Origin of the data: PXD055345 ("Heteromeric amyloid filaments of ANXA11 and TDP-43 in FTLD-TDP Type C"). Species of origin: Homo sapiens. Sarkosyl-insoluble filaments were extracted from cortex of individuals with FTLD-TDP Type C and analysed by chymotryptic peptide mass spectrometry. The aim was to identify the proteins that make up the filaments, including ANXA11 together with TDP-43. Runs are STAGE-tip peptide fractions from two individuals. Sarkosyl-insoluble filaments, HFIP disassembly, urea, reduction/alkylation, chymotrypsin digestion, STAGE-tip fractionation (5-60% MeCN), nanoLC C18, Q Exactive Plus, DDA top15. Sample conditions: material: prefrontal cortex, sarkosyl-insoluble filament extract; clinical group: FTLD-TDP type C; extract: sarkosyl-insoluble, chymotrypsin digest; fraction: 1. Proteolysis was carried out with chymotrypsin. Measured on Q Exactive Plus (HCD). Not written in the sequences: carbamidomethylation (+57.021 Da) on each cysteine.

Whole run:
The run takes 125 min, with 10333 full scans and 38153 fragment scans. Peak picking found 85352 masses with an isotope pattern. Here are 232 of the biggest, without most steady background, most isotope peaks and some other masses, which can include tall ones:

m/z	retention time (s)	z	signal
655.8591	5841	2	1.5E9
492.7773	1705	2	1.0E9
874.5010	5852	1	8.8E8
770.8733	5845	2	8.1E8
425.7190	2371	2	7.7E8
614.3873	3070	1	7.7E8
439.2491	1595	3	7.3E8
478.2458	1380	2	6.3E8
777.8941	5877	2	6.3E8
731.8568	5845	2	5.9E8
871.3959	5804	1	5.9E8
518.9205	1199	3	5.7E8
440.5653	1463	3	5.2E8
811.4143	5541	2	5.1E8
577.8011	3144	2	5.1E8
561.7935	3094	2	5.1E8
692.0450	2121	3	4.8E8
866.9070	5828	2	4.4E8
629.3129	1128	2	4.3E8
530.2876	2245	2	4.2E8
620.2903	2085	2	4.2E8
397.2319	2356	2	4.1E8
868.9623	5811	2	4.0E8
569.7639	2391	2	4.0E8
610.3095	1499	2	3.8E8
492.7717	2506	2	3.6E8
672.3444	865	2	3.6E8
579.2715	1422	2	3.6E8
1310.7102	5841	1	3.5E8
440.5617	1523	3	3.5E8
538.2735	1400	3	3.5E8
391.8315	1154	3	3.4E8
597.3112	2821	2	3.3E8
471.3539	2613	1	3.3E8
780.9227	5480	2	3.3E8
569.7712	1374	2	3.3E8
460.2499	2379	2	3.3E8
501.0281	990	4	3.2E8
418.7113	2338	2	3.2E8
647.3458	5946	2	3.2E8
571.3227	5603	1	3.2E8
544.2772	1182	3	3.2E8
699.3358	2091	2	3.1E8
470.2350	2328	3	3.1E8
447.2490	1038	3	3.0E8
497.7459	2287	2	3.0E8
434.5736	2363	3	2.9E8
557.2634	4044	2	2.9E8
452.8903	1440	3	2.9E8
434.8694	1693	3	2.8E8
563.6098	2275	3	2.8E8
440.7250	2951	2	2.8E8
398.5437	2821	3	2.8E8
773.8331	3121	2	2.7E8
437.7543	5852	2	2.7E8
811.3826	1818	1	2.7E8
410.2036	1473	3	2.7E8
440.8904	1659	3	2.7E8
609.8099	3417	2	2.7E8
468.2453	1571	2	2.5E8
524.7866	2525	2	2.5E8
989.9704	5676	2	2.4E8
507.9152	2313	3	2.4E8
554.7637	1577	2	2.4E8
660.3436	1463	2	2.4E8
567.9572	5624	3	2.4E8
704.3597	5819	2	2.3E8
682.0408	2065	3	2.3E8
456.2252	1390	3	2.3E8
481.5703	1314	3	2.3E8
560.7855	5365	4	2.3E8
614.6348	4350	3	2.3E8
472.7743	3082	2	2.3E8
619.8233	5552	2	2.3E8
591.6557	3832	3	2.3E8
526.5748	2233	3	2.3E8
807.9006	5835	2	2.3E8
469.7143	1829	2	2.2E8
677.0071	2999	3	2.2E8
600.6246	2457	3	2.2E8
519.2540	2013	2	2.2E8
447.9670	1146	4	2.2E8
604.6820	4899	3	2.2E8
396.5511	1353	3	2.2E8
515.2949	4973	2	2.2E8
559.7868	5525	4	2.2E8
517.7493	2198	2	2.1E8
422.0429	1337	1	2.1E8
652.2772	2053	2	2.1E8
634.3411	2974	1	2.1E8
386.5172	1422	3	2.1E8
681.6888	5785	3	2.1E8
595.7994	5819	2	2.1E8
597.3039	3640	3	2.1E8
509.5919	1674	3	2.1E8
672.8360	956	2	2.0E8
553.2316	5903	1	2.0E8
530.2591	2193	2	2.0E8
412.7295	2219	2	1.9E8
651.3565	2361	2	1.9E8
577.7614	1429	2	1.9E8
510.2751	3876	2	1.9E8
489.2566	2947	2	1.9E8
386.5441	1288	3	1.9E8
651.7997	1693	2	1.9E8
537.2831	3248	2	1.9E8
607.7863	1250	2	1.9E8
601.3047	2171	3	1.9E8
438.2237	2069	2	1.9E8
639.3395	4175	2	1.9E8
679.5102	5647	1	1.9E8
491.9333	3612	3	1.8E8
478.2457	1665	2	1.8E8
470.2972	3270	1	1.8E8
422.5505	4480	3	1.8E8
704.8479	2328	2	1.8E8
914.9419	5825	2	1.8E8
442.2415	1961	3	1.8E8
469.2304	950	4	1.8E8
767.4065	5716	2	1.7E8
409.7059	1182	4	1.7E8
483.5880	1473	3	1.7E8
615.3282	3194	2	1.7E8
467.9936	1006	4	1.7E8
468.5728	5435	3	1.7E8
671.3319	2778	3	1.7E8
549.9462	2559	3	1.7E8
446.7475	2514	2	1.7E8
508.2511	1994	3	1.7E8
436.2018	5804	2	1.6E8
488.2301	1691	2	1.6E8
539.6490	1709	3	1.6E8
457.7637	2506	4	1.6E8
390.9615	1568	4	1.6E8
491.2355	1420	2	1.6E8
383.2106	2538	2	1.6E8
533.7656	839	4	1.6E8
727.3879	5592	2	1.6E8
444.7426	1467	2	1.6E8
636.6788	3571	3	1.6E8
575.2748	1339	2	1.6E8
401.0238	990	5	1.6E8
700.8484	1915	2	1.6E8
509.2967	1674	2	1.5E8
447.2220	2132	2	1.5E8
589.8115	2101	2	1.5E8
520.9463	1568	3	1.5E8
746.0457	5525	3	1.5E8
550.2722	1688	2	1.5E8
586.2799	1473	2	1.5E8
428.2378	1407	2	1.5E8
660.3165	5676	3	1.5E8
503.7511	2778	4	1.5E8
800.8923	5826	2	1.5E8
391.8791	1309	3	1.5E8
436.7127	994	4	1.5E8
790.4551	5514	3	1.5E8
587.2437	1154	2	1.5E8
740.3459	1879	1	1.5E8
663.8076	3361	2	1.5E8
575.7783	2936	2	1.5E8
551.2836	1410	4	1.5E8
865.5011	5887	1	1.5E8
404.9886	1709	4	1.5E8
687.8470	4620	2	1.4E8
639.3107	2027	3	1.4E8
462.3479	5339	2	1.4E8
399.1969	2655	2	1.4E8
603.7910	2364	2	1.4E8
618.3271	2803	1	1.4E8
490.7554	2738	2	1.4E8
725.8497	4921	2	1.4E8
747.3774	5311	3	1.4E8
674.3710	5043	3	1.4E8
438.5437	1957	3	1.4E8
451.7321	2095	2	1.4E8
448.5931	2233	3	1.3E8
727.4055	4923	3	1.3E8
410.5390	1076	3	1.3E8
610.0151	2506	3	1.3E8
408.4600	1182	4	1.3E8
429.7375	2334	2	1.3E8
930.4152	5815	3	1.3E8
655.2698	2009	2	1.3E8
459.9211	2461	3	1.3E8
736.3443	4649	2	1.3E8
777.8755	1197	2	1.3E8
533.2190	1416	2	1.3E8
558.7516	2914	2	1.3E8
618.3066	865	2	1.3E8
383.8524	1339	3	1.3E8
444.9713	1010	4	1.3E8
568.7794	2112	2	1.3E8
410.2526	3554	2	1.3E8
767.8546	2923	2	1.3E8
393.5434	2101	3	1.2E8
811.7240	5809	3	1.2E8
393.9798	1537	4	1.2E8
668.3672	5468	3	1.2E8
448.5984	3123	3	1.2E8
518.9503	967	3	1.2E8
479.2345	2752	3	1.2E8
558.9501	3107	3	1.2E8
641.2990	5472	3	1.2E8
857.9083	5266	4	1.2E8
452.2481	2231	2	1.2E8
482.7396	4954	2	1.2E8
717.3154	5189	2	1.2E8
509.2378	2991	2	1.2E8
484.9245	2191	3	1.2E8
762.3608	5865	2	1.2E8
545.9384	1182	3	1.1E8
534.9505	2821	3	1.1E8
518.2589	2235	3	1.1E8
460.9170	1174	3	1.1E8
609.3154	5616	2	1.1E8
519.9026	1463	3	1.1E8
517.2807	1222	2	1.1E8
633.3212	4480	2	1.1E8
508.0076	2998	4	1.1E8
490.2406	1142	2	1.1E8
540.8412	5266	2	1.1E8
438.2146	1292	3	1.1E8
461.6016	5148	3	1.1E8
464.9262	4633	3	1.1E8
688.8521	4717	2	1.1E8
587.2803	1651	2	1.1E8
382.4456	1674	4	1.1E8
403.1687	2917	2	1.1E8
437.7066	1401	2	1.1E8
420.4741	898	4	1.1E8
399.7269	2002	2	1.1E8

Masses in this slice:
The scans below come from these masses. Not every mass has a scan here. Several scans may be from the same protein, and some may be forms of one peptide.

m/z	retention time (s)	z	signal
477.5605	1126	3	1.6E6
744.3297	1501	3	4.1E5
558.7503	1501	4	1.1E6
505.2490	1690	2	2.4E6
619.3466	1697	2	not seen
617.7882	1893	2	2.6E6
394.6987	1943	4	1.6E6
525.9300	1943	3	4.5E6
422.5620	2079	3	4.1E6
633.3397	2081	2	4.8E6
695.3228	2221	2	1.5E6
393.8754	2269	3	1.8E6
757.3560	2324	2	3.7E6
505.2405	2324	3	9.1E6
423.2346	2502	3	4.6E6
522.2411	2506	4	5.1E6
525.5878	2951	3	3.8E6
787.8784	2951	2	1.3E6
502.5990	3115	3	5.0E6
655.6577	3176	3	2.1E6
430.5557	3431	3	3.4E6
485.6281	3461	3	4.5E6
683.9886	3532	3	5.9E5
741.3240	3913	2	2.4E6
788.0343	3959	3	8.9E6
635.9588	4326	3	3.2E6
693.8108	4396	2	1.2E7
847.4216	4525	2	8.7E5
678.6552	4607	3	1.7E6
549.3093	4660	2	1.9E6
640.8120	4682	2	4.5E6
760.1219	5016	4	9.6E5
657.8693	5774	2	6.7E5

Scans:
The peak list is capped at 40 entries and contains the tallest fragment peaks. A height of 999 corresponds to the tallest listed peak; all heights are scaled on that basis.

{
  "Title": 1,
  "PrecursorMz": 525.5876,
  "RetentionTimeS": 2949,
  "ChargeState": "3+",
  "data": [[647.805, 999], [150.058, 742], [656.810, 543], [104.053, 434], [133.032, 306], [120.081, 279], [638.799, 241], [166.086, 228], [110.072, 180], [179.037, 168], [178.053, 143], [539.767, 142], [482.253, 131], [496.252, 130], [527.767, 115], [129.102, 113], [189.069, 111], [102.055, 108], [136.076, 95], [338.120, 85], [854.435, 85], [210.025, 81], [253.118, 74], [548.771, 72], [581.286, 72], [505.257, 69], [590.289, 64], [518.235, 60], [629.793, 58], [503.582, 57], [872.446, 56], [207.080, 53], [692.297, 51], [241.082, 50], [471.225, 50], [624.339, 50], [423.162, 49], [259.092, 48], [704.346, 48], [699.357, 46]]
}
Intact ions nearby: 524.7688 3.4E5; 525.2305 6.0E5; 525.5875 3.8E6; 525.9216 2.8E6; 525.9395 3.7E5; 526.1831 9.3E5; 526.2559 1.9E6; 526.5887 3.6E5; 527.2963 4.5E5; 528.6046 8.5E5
Peaks accounted for: 150.058 [y1 +M], 259.092 [b2 +EE], 872.446 [b8], 505.257 [b9^2 +H], 548.771 [b10^2 +S], 656.810 [b12^2 +TD], 241.082 [b2-H2O], 854.435 [b8-H2O], 496.252 [b9-H2O^2], 539.767 [b10-H2O^2], 590.289 [b11-H2O^2], 647.805 [b12-H2O^2], 704.346 [b13-H2O^2], 102.055 [a1], 104.053 [imm M], 110.072 [imm H]
ID: EELVRASSHSTDLM
Assignment confidence: 90%
Protein: Isoform M1 of Pyruvate kinase PKM (PKM, P14618-2)

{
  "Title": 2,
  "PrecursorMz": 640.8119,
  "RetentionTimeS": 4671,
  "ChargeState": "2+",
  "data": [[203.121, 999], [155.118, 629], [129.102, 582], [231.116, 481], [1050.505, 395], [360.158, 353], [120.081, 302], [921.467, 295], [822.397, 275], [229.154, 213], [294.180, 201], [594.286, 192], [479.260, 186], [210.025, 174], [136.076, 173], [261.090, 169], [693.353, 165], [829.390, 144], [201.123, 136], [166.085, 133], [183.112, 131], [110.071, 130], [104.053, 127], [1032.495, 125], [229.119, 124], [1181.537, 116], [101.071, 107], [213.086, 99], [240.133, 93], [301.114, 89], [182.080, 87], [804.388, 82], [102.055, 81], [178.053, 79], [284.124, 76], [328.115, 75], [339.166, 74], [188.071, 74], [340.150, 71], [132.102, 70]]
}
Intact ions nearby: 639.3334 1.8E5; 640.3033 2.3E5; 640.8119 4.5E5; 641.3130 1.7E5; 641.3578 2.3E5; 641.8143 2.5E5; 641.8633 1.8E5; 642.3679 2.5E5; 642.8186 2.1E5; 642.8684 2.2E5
Peaks accounted for: 166.085 [y1 +F], 294.180 [y2 +K], 479.260 [y4 +GQ], 594.286 [y5 +D], 693.353 [y6 +V], 822.397 [y7 +E], 921.467 [y8 +V], 1050.505 [y9 +E], 1181.537 [y10 +M], 231.116 [b2 +VM], 360.158 [b3 +E], 804.388 [y7-H2O], 1032.495 [y9-H2O], 203.121 [a2], 201.123 [internal EV-CO], 229.119 [internal EV], 261.090 [internal ME], 301.114 [internal DGQ], 101.071 [imm Q], 102.055 [imm E], 104.053 [imm M], 120.081 [imm F]
ID: VMEVEVDGQKF
Assignment confidence: 99%
Protein: Interleukin enhancer-binding factor 3 (ILF3, Q12906) (or a close relative)

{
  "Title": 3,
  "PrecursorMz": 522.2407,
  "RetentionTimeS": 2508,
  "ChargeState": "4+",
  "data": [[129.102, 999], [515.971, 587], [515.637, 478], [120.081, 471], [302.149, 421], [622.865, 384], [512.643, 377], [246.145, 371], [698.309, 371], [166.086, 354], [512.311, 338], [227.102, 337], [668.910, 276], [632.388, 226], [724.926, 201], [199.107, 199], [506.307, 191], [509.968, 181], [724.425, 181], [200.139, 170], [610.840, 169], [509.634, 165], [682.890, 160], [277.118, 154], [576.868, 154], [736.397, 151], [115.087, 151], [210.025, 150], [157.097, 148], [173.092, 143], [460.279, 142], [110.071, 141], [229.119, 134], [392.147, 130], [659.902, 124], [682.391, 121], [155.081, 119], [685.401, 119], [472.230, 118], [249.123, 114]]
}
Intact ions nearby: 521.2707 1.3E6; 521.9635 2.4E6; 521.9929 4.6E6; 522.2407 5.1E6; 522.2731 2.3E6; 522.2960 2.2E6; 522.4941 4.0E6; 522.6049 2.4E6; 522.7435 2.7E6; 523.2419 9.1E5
Peaks accounted for: no assignments
ID: no reliable match

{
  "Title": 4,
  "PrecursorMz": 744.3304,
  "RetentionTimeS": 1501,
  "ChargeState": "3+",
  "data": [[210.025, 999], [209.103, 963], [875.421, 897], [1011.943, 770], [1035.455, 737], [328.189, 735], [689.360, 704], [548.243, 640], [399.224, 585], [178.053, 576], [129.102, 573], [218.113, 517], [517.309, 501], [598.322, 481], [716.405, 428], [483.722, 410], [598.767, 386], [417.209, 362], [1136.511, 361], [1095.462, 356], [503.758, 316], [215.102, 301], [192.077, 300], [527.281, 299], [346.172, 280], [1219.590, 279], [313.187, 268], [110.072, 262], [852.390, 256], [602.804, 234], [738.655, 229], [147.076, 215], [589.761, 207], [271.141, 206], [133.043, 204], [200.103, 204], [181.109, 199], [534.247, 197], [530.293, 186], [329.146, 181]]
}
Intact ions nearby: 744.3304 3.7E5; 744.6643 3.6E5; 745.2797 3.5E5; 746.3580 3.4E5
Peaks accounted for: 517.309 [y5], 689.360 [y7 +GD], 875.421 [y9 +GE], 1035.455 [y10 +C], 1011.943 [y19^2], 209.103 [b2 +AH], 852.390 [b8], 483.722 [b9^2 +N], 548.243 [b10^2 +E], 598.767 [b11^2 +T], 589.761 [b11-H2O^2], 181.109 [a2], 738.655 [precursor-NH3^3], 110.072 [imm H], 133.043 [imm C(cam)]
ID: AHGSRDEVNETCGEGDGRTAL
Assignment confidence: 90%
Protein: Arf-GAP with GTPase, ANK repeat and PH domain-containing protein 1 (AGAP1, Q9UPQ3)

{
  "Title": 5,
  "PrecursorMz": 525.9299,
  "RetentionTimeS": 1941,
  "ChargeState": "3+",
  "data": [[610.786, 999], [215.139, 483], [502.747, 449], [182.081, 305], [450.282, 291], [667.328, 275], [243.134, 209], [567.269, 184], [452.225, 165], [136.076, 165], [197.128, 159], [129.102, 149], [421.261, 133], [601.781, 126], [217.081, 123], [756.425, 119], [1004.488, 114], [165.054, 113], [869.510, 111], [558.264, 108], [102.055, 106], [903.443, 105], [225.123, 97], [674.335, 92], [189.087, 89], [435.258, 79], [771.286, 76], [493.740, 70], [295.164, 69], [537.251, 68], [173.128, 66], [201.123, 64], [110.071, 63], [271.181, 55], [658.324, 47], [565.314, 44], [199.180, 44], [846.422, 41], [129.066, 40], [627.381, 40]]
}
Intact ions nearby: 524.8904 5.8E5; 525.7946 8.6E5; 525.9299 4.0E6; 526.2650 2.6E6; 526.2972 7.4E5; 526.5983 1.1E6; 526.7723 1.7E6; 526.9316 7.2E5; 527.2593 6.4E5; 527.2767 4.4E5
Peaks accounted for: 450.282 [y3 +KRF], 565.314 [y4 +D], 846.422 [y7 +GSH], 903.443 [y8 +G], 452.225 [y8^2], 1004.488 [y9 +T], 502.747 [y9^2], 567.269 [y10^2 +E], 610.786 [y11^2 +S], 667.328 [y12^2 +I], 243.134 [b2 +EL], 493.740 [y9-H2O^2], 558.264 [y10-H2O^2], 601.781 [y11-H2O^2], 658.324 [y12-H2O^2], 225.123 [b2-H2O], 102.055 [a1], 215.139 [a2], 173.128 [internal IS-CO], 189.087 [internal SE-CO], 201.123 [internal IS], 217.081 [internal SE], 110.071 [imm H]
ID: ELISETGGSHDKRF
Assignment confidence: 99%
Protein: Interleukin enhancer-binding factor 3 (ILF3, Q12906) (or a close relative)

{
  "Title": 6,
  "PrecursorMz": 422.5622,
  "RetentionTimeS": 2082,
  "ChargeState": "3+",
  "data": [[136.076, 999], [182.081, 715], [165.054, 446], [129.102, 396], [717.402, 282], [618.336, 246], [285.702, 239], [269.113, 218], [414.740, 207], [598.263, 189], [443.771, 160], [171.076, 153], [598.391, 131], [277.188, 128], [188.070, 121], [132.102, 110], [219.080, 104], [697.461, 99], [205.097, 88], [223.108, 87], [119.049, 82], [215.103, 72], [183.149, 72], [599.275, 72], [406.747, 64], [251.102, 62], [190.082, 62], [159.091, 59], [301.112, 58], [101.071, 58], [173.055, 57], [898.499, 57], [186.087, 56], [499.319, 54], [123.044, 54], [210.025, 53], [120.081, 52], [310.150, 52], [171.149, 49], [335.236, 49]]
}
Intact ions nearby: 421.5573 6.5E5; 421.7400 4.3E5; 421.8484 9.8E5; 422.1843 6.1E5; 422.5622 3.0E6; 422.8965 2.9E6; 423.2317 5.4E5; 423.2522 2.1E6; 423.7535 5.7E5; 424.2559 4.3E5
Peaks accounted for: 182.081 [y1 +Y], 269.113 [y2 +S], 129.102 [b2^2 +KK], 499.319 [b4 +EI], 598.391 [b5 +V], 697.461 [b6 +V], 406.747 [b7^2 +D], 251.102 [y2-H2O], 173.055 [internal DG], 186.087 [internal GQ], 215.103 [internal VD], 301.112 [internal DGQ], 101.071 [imm Q], 136.076 [imm Y]
ID: KKEIVVDGQSY
Assignment confidence: 99%
Protein: Arf-GAP with GTPase, ANK repeat and PH domain-containing protein 1 (AGAP1, Q9UPQ3) (or a close relative)

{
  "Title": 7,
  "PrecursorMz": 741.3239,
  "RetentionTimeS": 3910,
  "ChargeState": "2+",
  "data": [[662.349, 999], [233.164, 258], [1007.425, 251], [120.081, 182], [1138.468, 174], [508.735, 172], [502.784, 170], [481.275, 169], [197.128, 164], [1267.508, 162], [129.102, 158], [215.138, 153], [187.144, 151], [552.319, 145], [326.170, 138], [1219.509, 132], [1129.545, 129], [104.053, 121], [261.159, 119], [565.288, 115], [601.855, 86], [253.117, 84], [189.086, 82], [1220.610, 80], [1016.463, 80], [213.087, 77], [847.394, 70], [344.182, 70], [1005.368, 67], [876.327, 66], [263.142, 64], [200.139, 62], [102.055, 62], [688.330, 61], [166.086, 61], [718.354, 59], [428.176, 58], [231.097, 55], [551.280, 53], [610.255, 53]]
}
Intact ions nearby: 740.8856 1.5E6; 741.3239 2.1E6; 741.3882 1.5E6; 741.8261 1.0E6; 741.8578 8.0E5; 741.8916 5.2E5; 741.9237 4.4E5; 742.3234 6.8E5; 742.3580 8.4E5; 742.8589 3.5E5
Peaks accounted for: 263.142 [y2 +ML], 718.354 [y6], 847.394 [y7 +E], 1138.468 [y9 +MC], 1267.508 [y10 +E], 215.138 [b2 +LT], 344.182 [b3 +E], 1007.425 [b8], 1219.509 [b10 +PD], 610.255 [b10^2], 197.128 [b2-H2O], 326.170 [b3-H2O], 187.144 [a2], 102.055 [imm E], 104.053 [imm M]
ID: LTEMCERSPDML
Assignment confidence: 99%
Protein: AP-1 complex subunit gamma-1 (AP1G1, O43747)

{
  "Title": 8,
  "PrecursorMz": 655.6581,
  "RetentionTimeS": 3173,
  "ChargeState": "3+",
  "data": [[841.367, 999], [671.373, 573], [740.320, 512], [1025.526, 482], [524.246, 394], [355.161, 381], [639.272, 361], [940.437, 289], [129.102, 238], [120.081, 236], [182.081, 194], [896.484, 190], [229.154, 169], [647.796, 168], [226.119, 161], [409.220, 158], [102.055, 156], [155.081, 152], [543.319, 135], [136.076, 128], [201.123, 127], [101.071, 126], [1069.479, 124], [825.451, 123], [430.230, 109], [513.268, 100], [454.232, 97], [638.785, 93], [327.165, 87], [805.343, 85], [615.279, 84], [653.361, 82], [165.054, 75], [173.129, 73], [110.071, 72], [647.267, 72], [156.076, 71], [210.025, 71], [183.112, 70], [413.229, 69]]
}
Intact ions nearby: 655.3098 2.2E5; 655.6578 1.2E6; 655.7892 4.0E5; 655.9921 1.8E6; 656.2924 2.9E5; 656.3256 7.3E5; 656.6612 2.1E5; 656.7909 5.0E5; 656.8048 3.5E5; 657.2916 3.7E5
Peaks accounted for: 182.081 [y1 +Y], 409.220 [y3 +RA], 524.246 [y4 +D], 639.272 [y5 +D], 740.320 [y6 +T], 841.367 [y7 +T], 940.437 [y8 +V], 1069.479 [y9 +E], 647.796 [y12^2 +PGA], 430.230 [b4], 543.319 [b5 +L], 671.373 [b6 +Q], 825.451 [b8 +PG], 413.229 [b8^2], 896.484 [b9 +A], 1025.526 [b10 +E], 513.268 [b10^2], 653.361 [b6-H2O], 155.081 [internal PG], 173.129 [internal VT-CO], 183.112 [internal VT-H2O], 201.123 [internal VT], 226.119 [internal QP], 355.161 [internal PGAE], 454.232 [internal PGAEV], 101.071 [imm Q], 102.055 [imm E], 136.076 [imm Y]
ID: KSDVLQPGAEVTTDDRAY
Assignment confidence: 99%
Protein: Protein transport protein Sec24C (SEC24C, P53992)

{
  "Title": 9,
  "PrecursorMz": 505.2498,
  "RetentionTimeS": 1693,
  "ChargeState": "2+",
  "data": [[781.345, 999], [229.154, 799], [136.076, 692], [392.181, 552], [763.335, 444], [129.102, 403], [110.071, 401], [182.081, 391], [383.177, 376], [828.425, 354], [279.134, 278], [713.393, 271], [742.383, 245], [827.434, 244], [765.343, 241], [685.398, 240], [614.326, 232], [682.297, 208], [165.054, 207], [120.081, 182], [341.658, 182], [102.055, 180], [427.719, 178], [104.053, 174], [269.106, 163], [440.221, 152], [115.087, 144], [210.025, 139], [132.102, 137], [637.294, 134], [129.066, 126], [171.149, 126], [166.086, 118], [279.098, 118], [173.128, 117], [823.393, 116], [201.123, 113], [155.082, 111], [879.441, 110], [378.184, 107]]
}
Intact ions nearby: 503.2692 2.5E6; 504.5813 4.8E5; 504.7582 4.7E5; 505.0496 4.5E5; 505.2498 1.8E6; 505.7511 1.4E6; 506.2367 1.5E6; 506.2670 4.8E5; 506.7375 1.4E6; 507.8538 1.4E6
Peaks accounted for: 132.102 [y1 +L], 229.154 [y2 +P], 637.294 [b6], 781.345 [b8 +SG], 763.335 [b8-H2O], 171.149 [a2], 102.055 [imm E], 110.071 [imm H]
ID: VVDHGESGPL
Assignment confidence: 90%
Protein: Protein transport protein Sec24C (SEC24C, P53992)

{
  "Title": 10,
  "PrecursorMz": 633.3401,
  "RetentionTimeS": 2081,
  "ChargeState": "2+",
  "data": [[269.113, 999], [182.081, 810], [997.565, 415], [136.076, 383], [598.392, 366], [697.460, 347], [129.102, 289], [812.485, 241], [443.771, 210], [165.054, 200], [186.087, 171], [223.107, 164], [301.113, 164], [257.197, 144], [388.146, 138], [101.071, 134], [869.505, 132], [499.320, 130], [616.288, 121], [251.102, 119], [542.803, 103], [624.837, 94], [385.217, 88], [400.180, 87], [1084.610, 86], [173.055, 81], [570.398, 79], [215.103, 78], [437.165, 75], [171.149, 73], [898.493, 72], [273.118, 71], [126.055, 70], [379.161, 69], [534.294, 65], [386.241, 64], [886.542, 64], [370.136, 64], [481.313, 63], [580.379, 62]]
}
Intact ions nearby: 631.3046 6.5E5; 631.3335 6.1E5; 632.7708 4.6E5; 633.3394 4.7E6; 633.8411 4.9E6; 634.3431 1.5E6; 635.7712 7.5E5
The same neutral mass as scan 6, at another charge and at about the same time. Recurring here: scan 6's b4, b5, b6, y1 and y2.
Peaks accounted for: 182.081 [y1 +Y], 269.113 [y2 +S], 257.197 [b2 +KK], 386.241 [b3 +E], 499.320 [b4 +I], 598.392 [b5 +V], 697.460 [b6 +V], 812.485 [b7 +D], 869.505 [b8 +G], 997.565 [b9 +Q], 542.803 [b10^2 +S], 251.102 [y2-H2O], 379.161 [y3-H2O], 437.165 [y4-NH3], 481.313 [b4-H2O], 580.379 [b5-H2O], 534.294 [b10-NH3^2], 570.398 [a5], 173.055 [internal DG], 186.087 [internal GQ], 215.103 [internal VD], 273.118 [internal GQS], 301.113 [internal DGQ], 388.146 [internal DGQS], 400.180 [internal VDGQ], 101.071 [imm Q], 136.076 [imm Y]
ID: KKEIVVDGQSY
Assignment confidence: 99%
Protein: Arf-GAP with GTPase, ANK repeat and PH domain-containing protein 1 (AGAP1, Q9UPQ3) (or a close relative)

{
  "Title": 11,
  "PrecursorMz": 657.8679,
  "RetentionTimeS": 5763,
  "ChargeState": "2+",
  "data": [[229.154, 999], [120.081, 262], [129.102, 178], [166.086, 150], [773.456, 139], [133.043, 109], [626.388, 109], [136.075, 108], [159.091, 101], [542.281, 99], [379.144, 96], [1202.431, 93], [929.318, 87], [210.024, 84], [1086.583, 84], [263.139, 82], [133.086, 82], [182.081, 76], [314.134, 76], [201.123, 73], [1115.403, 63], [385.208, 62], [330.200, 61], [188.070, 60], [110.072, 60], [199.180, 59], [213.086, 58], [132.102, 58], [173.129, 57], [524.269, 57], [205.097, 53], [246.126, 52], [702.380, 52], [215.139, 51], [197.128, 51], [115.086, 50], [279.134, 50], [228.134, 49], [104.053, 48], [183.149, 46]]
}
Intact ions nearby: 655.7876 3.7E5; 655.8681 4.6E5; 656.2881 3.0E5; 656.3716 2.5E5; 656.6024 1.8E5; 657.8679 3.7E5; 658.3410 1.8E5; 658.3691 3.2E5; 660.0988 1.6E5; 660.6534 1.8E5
Peaks accounted for: 132.102 [y1 +L], 229.154 [y2 +P], 330.200 [y3 +T], 542.281 [y5 +PD], 385.208 [b4], 626.388 [b6 +KL], 773.456 [b7 +F], 1086.583 [b10 +PDT], 524.269 [y5-H2O], 115.086 [a2], 213.086 [internal PD], 314.134 [internal PDT], 120.081 [imm F]
ID: AALEKLFPDTPL
Assignment confidence: 99%
Protein: Interleukin enhancer-binding factor 3 (ILF3, Q12906)

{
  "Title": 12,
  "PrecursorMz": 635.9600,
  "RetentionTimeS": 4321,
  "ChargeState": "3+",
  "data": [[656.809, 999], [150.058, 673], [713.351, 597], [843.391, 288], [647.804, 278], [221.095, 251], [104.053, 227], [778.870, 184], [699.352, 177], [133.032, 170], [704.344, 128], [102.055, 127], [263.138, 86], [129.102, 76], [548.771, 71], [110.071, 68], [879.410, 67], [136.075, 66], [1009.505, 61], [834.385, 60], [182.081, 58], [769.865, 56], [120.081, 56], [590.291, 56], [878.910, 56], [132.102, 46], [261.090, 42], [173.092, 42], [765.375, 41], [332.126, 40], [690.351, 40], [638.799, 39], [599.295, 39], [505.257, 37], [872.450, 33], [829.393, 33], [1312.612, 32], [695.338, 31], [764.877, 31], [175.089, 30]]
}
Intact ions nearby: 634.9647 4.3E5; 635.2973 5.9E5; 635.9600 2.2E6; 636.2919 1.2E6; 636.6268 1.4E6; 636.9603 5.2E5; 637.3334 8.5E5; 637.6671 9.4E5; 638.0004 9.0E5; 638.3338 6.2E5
Relative to scan 1, the neutral mass is about 331.12 Da heavier. The peaks in common include that scan's b8, b9^2, b10^2, b12^2 and y1.
Peaks accounted for: 150.058 [y1 +M], 221.095 [y2 +A], 872.450 [b8], 1009.505 [b9 +H], 505.257 [b9^2], 548.771 [b10^2 +S], 599.295 [b11^2 +T], 1312.612 [b12 +D], 656.809 [b12^2], 713.351 [b13^2 +L], 778.870 [b14^2 +M], 843.391 [b15^2 +E], 878.910 [b16^2 +A], 332.126 [y3-H2O], 590.291 [b11-H2O^2], 647.804 [b12-H2O^2], 704.344 [b13-H2O^2], 769.865 [b14-H2O^2], 834.385 [b15-H2O^2], 102.055 [a1], 261.090 [internal ME], 104.053 [imm M], 110.071 [imm H], 879.410 [b16^2+i]
ID: EELVRASSHSTDLMEAM
Assignment confidence: 99%
Protein: Isoform M1 of Pyruvate kinase PKM (PKM, P14618-2)

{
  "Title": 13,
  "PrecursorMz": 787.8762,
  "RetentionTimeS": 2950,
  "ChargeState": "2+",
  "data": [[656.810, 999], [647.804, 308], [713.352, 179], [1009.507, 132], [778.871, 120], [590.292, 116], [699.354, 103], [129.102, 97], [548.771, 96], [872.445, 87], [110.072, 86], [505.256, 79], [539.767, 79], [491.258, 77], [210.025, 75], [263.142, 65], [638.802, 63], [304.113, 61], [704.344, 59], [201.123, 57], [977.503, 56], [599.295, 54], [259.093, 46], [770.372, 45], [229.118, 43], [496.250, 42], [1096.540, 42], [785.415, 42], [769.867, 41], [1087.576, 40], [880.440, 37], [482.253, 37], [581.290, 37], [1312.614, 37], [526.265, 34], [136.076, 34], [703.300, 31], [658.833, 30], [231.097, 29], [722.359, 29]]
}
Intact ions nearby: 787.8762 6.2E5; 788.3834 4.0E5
Same neutral mass as scan 1, at another charge and at about the same time. Shared peaks include that scan's b2, b8, b9^2, b10^2 and b12^2.
Peaks accounted for: 263.142 [y2 +LM], 703.300 [y6], 658.833 [y12^2], 259.093 [b2 +EE], 785.415 [b7], 872.445 [b8 +S], 1009.507 [b9 +H], 505.256 [b9^2], 1096.540 [b10 +S], 548.771 [b10^2], 599.295 [b11^2 +T], 1312.614 [b12 +D], 656.810 [b12^2], 713.352 [b13^2 +L], 496.250 [b9-H2O^2], 539.767 [b10-H2O^2], 590.292 [b11-H2O^2], 647.804 [b12-H2O^2], 704.344 [b13-H2O^2], 231.097 [a2], 778.871 [precursor-H2O^2], 201.123 [internal DL-CO], 229.118 [internal DL], 304.113 [internal STD], 110.072 [imm H]
ID: EELVRASSHSTDLM
Assignment confidence: 99%
Protein: Isoform M1 of Pyruvate kinase PKM (PKM, P14618-2)

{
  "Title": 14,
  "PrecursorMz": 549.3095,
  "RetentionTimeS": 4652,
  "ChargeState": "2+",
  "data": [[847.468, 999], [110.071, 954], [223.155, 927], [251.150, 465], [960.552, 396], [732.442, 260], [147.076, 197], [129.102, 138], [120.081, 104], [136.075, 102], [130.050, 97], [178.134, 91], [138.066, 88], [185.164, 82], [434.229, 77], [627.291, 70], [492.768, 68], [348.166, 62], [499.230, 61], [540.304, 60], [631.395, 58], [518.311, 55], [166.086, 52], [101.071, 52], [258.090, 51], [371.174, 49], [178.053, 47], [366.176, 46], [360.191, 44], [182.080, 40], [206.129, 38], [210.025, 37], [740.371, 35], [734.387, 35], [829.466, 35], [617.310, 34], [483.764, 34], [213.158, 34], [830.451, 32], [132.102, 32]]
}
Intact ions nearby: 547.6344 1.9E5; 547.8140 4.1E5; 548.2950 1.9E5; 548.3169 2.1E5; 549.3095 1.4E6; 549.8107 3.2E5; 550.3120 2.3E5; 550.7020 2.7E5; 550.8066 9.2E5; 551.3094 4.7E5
Peaks accounted for: 132.102 [y1 +L], 518.311 [y4 +MRV], 631.395 [y5 +I], 732.442 [y6 +T], 847.468 [y7 +D], 960.552 [y8 +I], 251.150 [b2 +HI], 366.176 [b3 +D], 434.229 [b7^2], 483.764 [b8^2 +V], 213.158 [y2-H2O], 829.466 [y7-H2O], 348.166 [b3-H2O], 223.155 [a2], 540.304 [precursor-H2O^2], 110.071 [imm H]
ID: HIDTIMRVL
Assignment confidence: 99%
Protein: AP-1 complex subunit gamma-1 (AP1G1, O43747)

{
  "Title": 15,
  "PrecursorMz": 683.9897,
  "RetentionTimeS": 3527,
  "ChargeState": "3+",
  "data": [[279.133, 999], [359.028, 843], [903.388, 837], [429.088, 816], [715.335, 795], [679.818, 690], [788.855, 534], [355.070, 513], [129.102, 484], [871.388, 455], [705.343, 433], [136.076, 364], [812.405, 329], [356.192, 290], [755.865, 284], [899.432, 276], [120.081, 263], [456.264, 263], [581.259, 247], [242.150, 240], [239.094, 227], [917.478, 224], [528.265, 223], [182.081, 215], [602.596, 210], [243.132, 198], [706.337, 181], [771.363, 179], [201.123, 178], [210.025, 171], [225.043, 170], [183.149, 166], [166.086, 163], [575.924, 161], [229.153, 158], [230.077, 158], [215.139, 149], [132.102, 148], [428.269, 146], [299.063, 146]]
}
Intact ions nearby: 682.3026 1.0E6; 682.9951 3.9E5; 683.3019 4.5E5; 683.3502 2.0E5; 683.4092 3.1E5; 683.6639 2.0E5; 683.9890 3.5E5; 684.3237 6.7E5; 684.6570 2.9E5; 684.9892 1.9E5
Peaks accounted for: 132.102 [y1 +L], 528.265 [b9^2], 679.818 [b12^2 +SSE], 715.335 [b13^2 +A], 788.855 [b14^2 +M[Oxidation]], 903.388 [b16^2 +ND], 706.337 [b13-H2O^2]
ID: RILGRNDDDSSEAM[Oxidation]NDIL
Assignment confidence: 90%
Protein: AP-1 complex subunit gamma-1 (AP1G1, O43747)

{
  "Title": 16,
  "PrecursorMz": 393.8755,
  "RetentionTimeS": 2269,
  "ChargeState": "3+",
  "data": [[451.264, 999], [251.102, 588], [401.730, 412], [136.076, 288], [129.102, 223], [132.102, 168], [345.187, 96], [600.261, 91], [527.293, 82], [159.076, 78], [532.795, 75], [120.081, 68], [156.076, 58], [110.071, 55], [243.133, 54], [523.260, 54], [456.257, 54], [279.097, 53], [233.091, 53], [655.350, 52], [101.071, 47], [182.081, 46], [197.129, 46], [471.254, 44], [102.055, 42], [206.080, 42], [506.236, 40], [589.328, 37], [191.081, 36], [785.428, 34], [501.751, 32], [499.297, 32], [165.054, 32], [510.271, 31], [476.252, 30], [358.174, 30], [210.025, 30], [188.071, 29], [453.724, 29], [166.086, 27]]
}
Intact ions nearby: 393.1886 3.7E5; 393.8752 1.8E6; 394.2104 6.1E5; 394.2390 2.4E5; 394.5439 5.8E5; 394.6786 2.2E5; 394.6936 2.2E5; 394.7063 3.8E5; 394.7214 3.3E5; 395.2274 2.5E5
Peaks accounted for: 132.102 [y1 +L], 589.328 [y5], 401.730 [y7^2 +GR], 451.264 [y8^2 +V], 532.795 [y9^2 +Y], 279.097 [b2 +DY], 243.133 [y2-H2O], 471.254 [y4-NH3], 785.428 [y7-NH3], 251.102 [a2], 102.055 [imm E], 136.076 [imm Y]
ID: DYVGRTAREL
Assignment confidence: 99%
Protein: SLIT-ROBO Rho GTPase-activating protein 2 (SRGAP2, O75044)

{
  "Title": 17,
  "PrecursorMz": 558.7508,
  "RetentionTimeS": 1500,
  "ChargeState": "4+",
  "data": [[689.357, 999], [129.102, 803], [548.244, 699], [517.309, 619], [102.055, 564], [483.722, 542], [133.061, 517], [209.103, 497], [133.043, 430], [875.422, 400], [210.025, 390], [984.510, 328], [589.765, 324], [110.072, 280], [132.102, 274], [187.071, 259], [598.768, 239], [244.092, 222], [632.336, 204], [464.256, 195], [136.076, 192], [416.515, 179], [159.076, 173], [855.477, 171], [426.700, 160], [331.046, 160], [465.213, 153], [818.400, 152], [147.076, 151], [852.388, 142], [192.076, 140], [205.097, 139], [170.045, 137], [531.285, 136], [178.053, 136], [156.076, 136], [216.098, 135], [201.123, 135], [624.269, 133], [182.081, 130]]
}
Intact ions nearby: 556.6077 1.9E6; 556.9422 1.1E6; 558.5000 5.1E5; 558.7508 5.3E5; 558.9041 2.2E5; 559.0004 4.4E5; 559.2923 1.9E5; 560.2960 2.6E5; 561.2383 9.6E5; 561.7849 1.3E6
Peaks accounted for: 132.102 [y1 +L], 517.309 [y5], 632.336 [y6 +D], 689.357 [y7 +G], 818.400 [y8 +E], 875.422 [y9 +G], 209.103 [b2 +AH], 852.388 [b8], 426.700 [b8^2], 483.722 [b9^2 +N], 548.244 [b10^2 +E], 598.768 [b11^2 +T], 624.269 [y12-H2O^2], 589.765 [b11-H2O^2], 159.076 [internal GE-CO], 187.071 [internal GE], 216.098 [internal NE-CO], 244.092 [internal NE], 102.055 [imm E], 110.072 [imm H], 133.043 [imm C(cam)]
ID: AHGSRDEVNETCGEGDGRTAL picked at isotope +1
Assignment confidence: 99%
Protein: Arf-GAP with GTPase, ANK repeat and PH domain-containing protein 1 (AGAP1, Q9UPQ3)

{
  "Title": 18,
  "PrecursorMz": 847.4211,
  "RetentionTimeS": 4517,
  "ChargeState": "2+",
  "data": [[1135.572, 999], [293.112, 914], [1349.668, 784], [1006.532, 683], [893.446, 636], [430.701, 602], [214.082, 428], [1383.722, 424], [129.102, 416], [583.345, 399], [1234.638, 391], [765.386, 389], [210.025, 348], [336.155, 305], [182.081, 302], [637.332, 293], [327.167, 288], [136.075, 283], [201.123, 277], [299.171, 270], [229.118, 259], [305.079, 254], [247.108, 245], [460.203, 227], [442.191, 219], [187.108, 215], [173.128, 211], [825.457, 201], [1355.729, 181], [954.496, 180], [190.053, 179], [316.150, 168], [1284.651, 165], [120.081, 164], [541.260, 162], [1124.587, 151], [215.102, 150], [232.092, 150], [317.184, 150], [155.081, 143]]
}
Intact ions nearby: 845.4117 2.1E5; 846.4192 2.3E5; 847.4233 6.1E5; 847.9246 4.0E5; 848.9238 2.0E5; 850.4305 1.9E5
Peaks accounted for: 182.081 [y1 +Y], 637.332 [y5], 765.386 [y6 +Q], 893.446 [y7 +Q], 1006.532 [y8 +L], 1135.572 [y9 +E], 1234.638 [y10 +V], 1349.668 [y11 +D], 232.092 [b3 +GSS], 460.203 [b5 +ID], 1284.651 [b12], 1383.722 [b13 +V], 293.112 [y2-H2O], 214.082 [b3-H2O], 327.167 [b4-H2O], 442.191 [b5-H2O], 541.260 [b6-H2O], 1355.729 [a13], 173.128 [internal SI-CO], 187.108 [internal DV-CO], 201.123 [internal SI], 215.102 [internal DV], 229.118 [internal ID], 316.150 [internal SID], 136.075 [imm Y]
ID: GSSIDVELQQRAVEY
Assignment confidence: 99%
Protein: AP-1 complex subunit gamma-1 (AP1G1, O43747)

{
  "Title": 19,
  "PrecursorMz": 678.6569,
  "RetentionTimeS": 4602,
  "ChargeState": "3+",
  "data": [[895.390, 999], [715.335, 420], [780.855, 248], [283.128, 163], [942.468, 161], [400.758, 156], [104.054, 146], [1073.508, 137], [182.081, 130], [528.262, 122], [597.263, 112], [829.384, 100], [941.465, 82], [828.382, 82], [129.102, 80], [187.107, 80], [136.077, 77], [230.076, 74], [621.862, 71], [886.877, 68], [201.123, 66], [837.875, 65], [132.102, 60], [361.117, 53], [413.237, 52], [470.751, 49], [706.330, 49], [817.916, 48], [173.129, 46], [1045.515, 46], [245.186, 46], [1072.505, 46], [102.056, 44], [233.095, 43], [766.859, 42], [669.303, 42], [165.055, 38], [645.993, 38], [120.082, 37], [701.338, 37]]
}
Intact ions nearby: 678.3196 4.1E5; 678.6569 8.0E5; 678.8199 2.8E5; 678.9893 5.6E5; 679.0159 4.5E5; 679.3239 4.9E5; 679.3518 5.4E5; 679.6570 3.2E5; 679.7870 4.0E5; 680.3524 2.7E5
Relative to scan 15, this peptide measures about 16.00 Da lighter. Recurring here: that scan's b9^2, b13^2 and y1. Shifted by that mass, divided by the ion's charge: that scan's b14^2 to 780.855, b16^2 to 895.390.
Peaks accounted for: 132.102 [y1 +L], 245.186 [y2 +I], 413.237 [b7^2], 470.751 [b8^2 +D], 528.262 [b9^2 +D], 715.335 [b13^2], 780.855 [b14^2 +M], 837.875 [b15^2 +N], 895.390 [b16^2 +D], 706.330 [b13-H2O^2], 886.877 [b16-NH3^2], 230.076 [internal ND], 361.117 [internal MND], 104.054 [imm M]
ID: RILGRNDDDSSEAMNDIL
Assignment confidence: 90%
Protein: AP-1 complex subunit gamma-1 (AP1G1, O43747)

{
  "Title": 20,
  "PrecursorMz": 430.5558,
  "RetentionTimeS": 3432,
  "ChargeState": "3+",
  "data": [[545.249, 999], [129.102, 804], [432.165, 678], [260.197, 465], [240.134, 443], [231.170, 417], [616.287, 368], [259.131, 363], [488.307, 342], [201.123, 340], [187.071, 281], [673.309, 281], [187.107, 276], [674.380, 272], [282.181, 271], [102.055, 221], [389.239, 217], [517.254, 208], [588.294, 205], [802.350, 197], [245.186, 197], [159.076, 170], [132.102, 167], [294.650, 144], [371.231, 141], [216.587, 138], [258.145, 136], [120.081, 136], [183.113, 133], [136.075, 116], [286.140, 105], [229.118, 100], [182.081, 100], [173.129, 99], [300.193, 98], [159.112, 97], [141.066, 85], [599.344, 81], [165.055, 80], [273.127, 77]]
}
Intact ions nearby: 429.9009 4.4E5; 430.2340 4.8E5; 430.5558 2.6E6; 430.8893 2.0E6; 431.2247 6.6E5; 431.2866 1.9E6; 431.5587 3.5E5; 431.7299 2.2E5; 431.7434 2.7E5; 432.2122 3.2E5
Peaks accounted for: 132.102 [y1 +L], 260.197 [y2 +K], 389.239 [y3 +E], 488.307 [y4 +V], 432.165 [b3 +CRD], 216.587 [b3^2], 545.249 [b4 +L], 273.127 [b4^2], 616.287 [b5 +A], 673.309 [b6 +G], 802.350 [b7 +E], 371.231 [y3-H2O], 599.344 [y5-H2O], 517.254 [a4], 588.294 [a5], 159.076 [internal GE-CO], 187.071 [internal GE], 201.123 [internal DL-CO], 229.118 [internal DL], 240.134 [internal EK-H2O], 258.145 [internal EK], 286.140 [internal GEV], 102.055 [imm E]
ID: CRDLAGEVEKL
Assignment confidence: 99%
Protein: AP-1 complex subunit gamma-1 (AP1G1, O43747)

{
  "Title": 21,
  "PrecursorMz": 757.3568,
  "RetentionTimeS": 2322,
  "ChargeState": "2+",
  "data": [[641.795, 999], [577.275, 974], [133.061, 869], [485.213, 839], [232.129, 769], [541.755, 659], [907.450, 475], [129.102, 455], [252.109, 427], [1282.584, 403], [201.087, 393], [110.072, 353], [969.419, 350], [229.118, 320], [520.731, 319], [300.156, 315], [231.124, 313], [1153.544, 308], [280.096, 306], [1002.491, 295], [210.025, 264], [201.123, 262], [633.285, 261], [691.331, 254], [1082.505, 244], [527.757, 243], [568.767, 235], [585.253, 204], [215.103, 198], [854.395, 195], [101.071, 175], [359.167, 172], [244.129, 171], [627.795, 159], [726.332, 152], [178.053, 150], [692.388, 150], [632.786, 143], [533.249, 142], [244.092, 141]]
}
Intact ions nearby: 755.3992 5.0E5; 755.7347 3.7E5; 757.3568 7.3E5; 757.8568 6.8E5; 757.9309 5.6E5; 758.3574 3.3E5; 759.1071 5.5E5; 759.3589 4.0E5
Peaks accounted for: 133.061 [y1 +N], 232.129 [y2 +V], 252.109 [b2 +NH], 726.332 [b7], 854.395 [b8 +Q], 969.419 [b9 +D], 485.213 [b9^2], 1082.505 [b10 +L], 541.755 [b10^2], 1153.544 [b11 +A], 577.275 [b11^2], 1282.584 [b12 +E], 641.795 [b12^2], 691.331 [b13^2 +V], 215.103 [y2-NH3], 568.767 [b11-NH3^2], 632.786 [b12-H2O^2], 633.285 [b12-NH3^2], 201.087 [internal AE], 201.123 [internal DL-CO], 229.118 [internal DL], 244.092 [internal QD], 300.156 [internal DLA], 101.071 [imm Q], 110.072 [imm H]
ID: NHKGSAMQDLAEVN
Assignment confidence: 99%
Protein: AP-1 complex subunit gamma-1 (AP1G1, O43747)

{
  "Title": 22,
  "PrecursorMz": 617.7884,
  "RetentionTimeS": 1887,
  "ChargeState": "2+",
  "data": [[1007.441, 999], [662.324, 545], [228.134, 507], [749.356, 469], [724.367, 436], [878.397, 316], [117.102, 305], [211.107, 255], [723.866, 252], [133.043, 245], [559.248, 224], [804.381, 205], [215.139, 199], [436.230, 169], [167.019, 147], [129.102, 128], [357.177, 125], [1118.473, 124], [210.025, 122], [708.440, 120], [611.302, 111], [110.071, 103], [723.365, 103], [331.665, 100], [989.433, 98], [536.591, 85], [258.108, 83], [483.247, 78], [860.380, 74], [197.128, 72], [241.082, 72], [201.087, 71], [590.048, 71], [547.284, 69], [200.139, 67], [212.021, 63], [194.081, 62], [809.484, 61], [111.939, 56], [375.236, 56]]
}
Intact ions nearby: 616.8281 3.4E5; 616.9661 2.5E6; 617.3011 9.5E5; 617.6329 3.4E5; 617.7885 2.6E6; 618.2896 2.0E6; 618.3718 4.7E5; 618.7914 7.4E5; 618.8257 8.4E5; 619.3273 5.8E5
Peaks accounted for: 436.230 [y4], 662.324 [y6 +PE], 331.665 [y6^2], 749.356 [y7 +S], 878.397 [y8 +E], 1007.441 [y9 +E], 228.134 [b2 +VQ], 357.177 [b3 +E], 860.380 [y8-H2O], 989.433 [y9-H2O], 1118.473 [y10-NH3], 559.248 [y10-H2O^2], 211.107 [b2-NH3], 200.139 [a2], 258.108 [internal QE]
ID: VQEESPEGGRF
Assignment confidence: 99%
Protein: Arf-GAP with GTPase, ANK repeat and PH domain-containing protein 1 (AGAP1, Q9UPQ3) (or a close relative)

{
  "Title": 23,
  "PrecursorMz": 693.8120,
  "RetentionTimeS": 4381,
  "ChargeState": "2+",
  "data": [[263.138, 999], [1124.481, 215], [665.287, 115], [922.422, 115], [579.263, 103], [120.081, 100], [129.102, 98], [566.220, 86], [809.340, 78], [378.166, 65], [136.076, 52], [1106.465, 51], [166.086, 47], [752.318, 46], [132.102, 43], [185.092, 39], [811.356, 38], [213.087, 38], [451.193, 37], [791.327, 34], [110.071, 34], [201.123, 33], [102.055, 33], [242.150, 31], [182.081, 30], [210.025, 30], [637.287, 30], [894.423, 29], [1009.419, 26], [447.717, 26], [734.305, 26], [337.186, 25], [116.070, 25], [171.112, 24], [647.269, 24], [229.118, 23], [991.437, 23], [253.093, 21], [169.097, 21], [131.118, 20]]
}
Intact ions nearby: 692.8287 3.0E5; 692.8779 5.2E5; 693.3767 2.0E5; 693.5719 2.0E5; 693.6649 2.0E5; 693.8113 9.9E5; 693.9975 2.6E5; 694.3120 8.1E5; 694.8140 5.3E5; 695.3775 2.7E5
Peaks accounted for: 166.086 [y1 +F], 263.138 [y2 +P], 378.166 [y3 +D], 185.092 [b2 +SP], 451.193 [b4 +EH], 566.220 [b5 +D], 665.287 [b6 +V], 752.318 [b7 +S], 809.340 [b8 +G], 922.422 [b9 +I], 1124.481 [b11 +SD], 734.305 [b7-H2O], 791.327 [b8-H2O], 991.437 [b10-H2O], 1106.465 [b11-H2O], 171.112 [internal GI], 201.123 [internal IS], 213.087 [internal DP], 253.093 [internal HD], 102.055 [imm E], 110.071 [imm H], 120.081 [imm F]
ID: SPEHDVSGISDPF
Assignment confidence: 99%
Protein: AP-1 complex subunit gamma-1 (AP1G1, O43747)

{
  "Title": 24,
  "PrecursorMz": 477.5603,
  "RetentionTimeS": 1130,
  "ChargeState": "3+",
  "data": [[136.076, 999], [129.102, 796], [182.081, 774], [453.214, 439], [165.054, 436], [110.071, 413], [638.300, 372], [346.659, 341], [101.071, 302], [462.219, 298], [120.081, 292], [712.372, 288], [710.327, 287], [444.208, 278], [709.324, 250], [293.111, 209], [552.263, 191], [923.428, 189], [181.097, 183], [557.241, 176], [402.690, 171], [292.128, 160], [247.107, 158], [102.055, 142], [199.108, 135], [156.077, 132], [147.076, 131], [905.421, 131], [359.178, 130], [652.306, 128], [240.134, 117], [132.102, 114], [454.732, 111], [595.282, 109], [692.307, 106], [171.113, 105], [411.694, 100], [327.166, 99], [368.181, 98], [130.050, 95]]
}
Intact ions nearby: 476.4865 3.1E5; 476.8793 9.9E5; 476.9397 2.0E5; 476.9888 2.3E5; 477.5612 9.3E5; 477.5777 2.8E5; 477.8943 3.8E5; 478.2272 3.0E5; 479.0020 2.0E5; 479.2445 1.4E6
Peaks accounted for: 182.081 [y1 +Y], 638.300 [b5], 368.181 [b6^2 +P], 411.694 [b7^2 +S], 923.428 [b8 +T], 462.219 [b8^2], 292.128 [y2-H2O], 293.111 [y2-NH3], 359.178 [b6-H2O^2], 402.690 [b7-H2O^2], 905.421 [b8-H2O], 453.214 [b8-H2O^2], 552.263 [b10-H2O^2], 101.071 [a1], 171.113 [internal TP-CO], 181.097 [internal TP-H2O], 199.108 [internal TP], 327.166 [internal PTQ], 102.055 [imm E], 110.071 [imm H], 136.076 [imm Y]
ID: QRHSEPSTPTQY
Assignment confidence: 90%
Protein: Disks large-associated protein 2 (DLGAP2, Q9P1A6)

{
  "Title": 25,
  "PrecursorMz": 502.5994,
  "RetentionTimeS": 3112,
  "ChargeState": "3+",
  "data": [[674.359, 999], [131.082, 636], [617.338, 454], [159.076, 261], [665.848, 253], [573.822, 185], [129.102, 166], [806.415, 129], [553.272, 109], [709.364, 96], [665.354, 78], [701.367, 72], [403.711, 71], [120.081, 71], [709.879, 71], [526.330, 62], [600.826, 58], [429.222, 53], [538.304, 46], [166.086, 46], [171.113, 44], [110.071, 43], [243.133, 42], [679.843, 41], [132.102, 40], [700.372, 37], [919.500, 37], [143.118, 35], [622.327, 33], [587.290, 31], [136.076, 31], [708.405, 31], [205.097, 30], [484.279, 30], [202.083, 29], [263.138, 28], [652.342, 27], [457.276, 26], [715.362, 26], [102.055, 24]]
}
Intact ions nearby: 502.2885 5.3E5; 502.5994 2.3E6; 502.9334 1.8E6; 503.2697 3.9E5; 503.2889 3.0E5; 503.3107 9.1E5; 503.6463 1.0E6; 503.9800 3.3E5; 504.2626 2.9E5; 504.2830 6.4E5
Peaks accounted for: 166.086 [y1 +F], 553.272 [y5], 652.342 [y6 +V], 709.364 [y7 +G], 806.415 [y8 +P], 403.711 [y8^2], 919.500 [y9 +L], 538.304 [y10^2 +R], 573.822 [y11^2 +A], 617.338 [y12^2 +S], 674.359 [y13^2 +N], 709.879 [y14^2 +A], 159.076 [b2 +SA], 587.290 [b6], 700.372 [b7 +L], 205.097 [y2-H2O], 665.354 [y13-H2O^2], 665.848 [y13-NH3^2], 701.367 [y14-NH3^2], 131.082 [a2], 202.083 [internal NS], 429.222 [internal NSAR], 120.081 [imm F]
ID: SANSARLPGVSRSGF
Assignment confidence: 99%
Protein: Keratin, type II cytoskeletal 6A (KRT6A, P02538) (or a close relative), a common contaminant

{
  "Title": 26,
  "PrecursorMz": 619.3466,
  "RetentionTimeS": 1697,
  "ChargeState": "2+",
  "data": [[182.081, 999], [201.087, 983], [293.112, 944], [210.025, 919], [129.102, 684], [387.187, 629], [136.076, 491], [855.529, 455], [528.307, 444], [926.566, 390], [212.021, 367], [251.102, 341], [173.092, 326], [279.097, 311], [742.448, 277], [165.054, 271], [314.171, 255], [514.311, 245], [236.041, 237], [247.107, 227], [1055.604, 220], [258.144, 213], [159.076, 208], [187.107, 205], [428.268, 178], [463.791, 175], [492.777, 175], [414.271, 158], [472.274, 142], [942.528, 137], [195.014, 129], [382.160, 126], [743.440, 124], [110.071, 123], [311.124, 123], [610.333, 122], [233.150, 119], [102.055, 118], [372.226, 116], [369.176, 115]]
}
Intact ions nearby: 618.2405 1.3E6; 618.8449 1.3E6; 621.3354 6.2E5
Peaks accounted for: 182.081 [y1 +Y], 311.124 [y2 +E], 382.160 [y3 +A], 372.226 [b3 +KKD], 742.448 [b6 +KEI], 855.529 [b7 +I], 428.268 [b7^2], 926.566 [b8 +A], 463.791 [b8^2], 1055.604 [b9 +E], 528.307 [b9^2], 293.112 [y2-H2O], 610.333 [precursor-NH3^2], 314.171 [internal IAE], 102.055 [imm E], 136.076 [imm Y]
ID: KKDKEIIAEY picked at isotope +1
Assignment confidence: 99%
Protein: SLIT-ROBO Rho GTPase-activating protein 2 (SRGAP2, O75044) (or a close relative)

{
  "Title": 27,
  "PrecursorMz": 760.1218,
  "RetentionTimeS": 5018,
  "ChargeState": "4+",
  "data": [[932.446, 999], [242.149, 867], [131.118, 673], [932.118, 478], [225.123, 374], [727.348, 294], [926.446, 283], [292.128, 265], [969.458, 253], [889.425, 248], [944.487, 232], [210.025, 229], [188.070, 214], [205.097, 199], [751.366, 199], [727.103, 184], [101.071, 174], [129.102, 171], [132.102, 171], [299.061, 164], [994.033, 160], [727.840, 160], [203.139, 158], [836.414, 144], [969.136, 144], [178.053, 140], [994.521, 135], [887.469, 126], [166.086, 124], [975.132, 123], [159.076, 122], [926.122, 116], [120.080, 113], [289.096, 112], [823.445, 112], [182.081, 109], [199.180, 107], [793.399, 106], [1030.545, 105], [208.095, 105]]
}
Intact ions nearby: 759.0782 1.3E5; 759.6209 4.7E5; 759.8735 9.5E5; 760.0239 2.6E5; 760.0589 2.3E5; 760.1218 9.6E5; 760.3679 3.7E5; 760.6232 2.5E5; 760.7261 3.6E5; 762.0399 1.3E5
Peaks accounted for: 132.102 [y1 +L], 203.139 [y2 +A], 727.348 [y19^3], 793.399 [y21^3 +VV], 889.425 [y23^3 +CQ], 932.118 [y24^3 +Q], 242.149 [b2 +LQ], 225.123 [b2-NH3], 994.521 [b8-H2O], 101.071 [imm Q], 932.446 [y24^3+i]
ID: LQQCQVVRLDDCGLTEARCKDISSAL picked at isotope +2
Assignment confidence: 50%
Protein: Ribonuclease inhibitor (RNH1, P13489), if the peptide is right

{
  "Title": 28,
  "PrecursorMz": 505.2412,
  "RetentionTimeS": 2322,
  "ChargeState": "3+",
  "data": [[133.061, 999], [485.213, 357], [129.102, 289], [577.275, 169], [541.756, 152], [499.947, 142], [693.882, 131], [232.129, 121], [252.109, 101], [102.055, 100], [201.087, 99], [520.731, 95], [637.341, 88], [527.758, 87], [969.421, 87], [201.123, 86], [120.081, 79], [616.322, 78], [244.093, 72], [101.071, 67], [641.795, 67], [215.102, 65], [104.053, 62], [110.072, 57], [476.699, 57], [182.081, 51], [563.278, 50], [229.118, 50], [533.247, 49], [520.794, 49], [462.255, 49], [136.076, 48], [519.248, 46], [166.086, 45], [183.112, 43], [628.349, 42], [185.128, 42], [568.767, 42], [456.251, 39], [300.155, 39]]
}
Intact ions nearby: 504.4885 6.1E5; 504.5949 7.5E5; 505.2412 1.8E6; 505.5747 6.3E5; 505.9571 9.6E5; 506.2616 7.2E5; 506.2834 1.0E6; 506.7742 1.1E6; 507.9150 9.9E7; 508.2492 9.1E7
Same neutral mass as scan 21, in a different charge state and at about the same time. The peaks in common include that scan's b2, b9, b9^2, b10^2, b11^2, b12^2, y1 and y2.
Peaks accounted for: 133.061 [y1 +N], 232.129 [y2 +V], 252.109 [b2 +NH], 969.421 [b9], 485.213 [b9^2], 541.756 [b10^2 +L], 577.275 [b11^2 +A], 641.795 [b12^2 +E], 215.102 [y2-NH3], 476.699 [b9-NH3^2], 533.247 [b10-NH3^2], 568.767 [b11-NH3^2], 185.128 [internal LA], 201.087 [internal AE], 201.123 [internal DL-CO], 229.118 [internal DL], 244.093 [internal QD], 300.155 [internal DLA], 101.071 [imm Q], 102.055 [imm E], 104.053 [imm M], 110.072 [imm H]
ID: NHKGSAMQDLAEVN
Assignment confidence: 90%
Protein: AP-1 complex subunit gamma-1 (AP1G1, O43747)

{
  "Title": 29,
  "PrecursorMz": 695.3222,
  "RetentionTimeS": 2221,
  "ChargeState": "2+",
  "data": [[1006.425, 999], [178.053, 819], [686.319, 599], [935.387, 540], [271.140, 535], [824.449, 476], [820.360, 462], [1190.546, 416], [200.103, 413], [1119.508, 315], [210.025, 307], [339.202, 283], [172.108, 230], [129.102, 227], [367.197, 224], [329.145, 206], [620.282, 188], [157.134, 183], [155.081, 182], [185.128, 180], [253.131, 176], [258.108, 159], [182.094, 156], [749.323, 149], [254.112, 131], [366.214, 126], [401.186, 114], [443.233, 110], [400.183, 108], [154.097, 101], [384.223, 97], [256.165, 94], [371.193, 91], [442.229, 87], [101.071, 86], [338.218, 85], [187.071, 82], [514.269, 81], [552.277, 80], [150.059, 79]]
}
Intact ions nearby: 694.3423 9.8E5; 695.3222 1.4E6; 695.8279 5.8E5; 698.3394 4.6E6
Peaks accounted for: 150.059 [y1 +M], 620.282 [y5], 749.323 [y6 +E], 820.360 [y7 +A], 935.387 [y8 +D], 1006.425 [y9 +A], 1119.508 [y10 +I], 1190.546 [y11 +A], 200.103 [b2 +QA], 271.140 [b3 +A], 384.223 [b4 +I], 182.094 [b2-H2O], 253.131 [b3-H2O], 254.112 [b3-NH3], 366.214 [b4-H2O], 367.197 [b4-NH3], 552.277 [b6-H2O], 101.071 [a1], 172.108 [a2], 686.319 [precursor-H2O^2], 157.134 [internal AI-CO], 185.128 [internal AI], 187.071 [internal AD], 256.165 [internal AAI], 258.108 [internal EQ], 329.145 [internal AEQ], 371.193 [internal AIAD]
ID: QAAIADAEQRGEM
Assignment confidence: 99%
Protein: Keratin, type II cytoskeletal 6A (KRT6A, P02538) (or a close relative), a common contaminant

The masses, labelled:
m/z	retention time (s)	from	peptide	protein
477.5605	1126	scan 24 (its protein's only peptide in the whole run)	QRHSEPSTPTQY	DLGAP2 (rests on one peptide)
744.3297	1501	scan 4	AHGSRDEVNETCGEGDGRTAL	AGAP1
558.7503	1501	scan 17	AHGSRDEVNETCGEGDGRTAL picked at isotope +1	AGAP1
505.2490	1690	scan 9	VVDHGESGPL	SEC24C
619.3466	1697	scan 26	KKDKEIIAEY picked at isotope +1	SRGAP2 (or a close relative)
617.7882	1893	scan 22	VQEESPEGGRF	AGAP1 (or a close relative)
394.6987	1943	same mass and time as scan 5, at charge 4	ELISETGGSHDKRF	ILF3 (or a close relative)
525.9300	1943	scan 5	ELISETGGSHDKRF	ILF3 (or a close relative)
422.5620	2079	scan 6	KKEIVVDGQSY	AGAP1 (or a close relative)
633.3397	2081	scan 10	KKEIVVDGQSY	AGAP1 (or a close relative)
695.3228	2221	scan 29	QAAIADAEQRGEM	KRT6A (or a close relative), a contaminant
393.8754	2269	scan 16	DYVGRTAREL	SRGAP2
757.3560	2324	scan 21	NHKGSAMQDLAEVN	AP1G1
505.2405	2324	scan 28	NHKGSAMQDLAEVN	AP1G1
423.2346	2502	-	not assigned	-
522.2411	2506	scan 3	not assigned	-
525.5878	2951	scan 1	EELVRASSHSTDLM	PKM
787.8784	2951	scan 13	EELVRASSHSTDLM	PKM
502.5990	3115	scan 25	SANSARLPGVSRSGF	KRT6A (or a close relative), a contaminant
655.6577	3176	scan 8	KSDVLQPGAEVTTDDRAY	SEC24C
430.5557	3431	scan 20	CRDLAGEVEKL	AP1G1
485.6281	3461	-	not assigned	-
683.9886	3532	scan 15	RILGRNDDDSSEAM[Oxidation]NDIL	AP1G1
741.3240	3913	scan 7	LTEMCERSPDML	AP1G1
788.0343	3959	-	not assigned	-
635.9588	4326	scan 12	EELVRASSHSTDLMEAM	PKM
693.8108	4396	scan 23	SPEHDVSGISDPF	AP1G1
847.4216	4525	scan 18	GSSIDVELQQRAVEY	AP1G1
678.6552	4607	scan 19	RILGRNDDDSSEAMNDIL	AP1G1
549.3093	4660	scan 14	HIDTIMRVL	AP1G1
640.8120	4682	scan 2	VMEVEVDGQKF	ILF3 (or a close relative)
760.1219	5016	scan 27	LQQCQVVRLDDCGLTEARCKDISSAL picked at isotope +2 (uncertain)	RNH1, if the peptide is right
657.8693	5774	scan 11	AALEKLFPDTPL	ILF3

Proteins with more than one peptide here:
- Scans 1, 12 and 13: 2 peptides of Isoform M1 of Pyruvate kinase PKM (PKM, P14618-2). These scans cover residues 396-412 of its 531 residues.
- Scans 2, 5 and 11: 3 peptides of Interleukin enhancer-binding factor 3 (ILF3, Q12906). These scans cover residues 542-566 and 583-594 of its 894 residues. 2 of the peptides could also come from a close relative.
- Scans 4, 6, 10, 17 and 22: 3 peptides of Arf-GAP with GTPase, ANK repeat and PH domain-containing protein 1 (AGAP1, Q9UPQ3). These scans cover residues 97-118 and 753-773 of its 857 residues. 2 of the peptides could also come from a close relative.
- Scans 7, 14, 15, 18, 19, 20, 21, 23 and 28: 7 peptides of AP-1 complex subunit gamma-1 (AP1G1, O43747). These scans cover residues 135-145, 198-209, 232-244, 254-271, 418-426, 552-566 and 801-814 of its 822 residues.
- Scans 8 and 9: 2 peptides of Protein transport protein Sec24C (SEC24C, P53992). These scans cover residues 414-423 and 913-930 of its 1094 residues.
- Scans 16 and 26: 2 peptides of SLIT-ROBO Rho GTPase-activating protein 2 (SRGAP2, O75044). These scans cover residues 8-17 and 738-747 of its 1071 residues. 1 of the peptides could also come from a close relative.
- Scans 25 and 29: 2 peptides of Keratin, type II cytoskeletal 6A (KRT6A, P02538), a common contaminant. These scans cover residues 19-33 and 406-418 of its 564 residues. Each could also come from a close relative.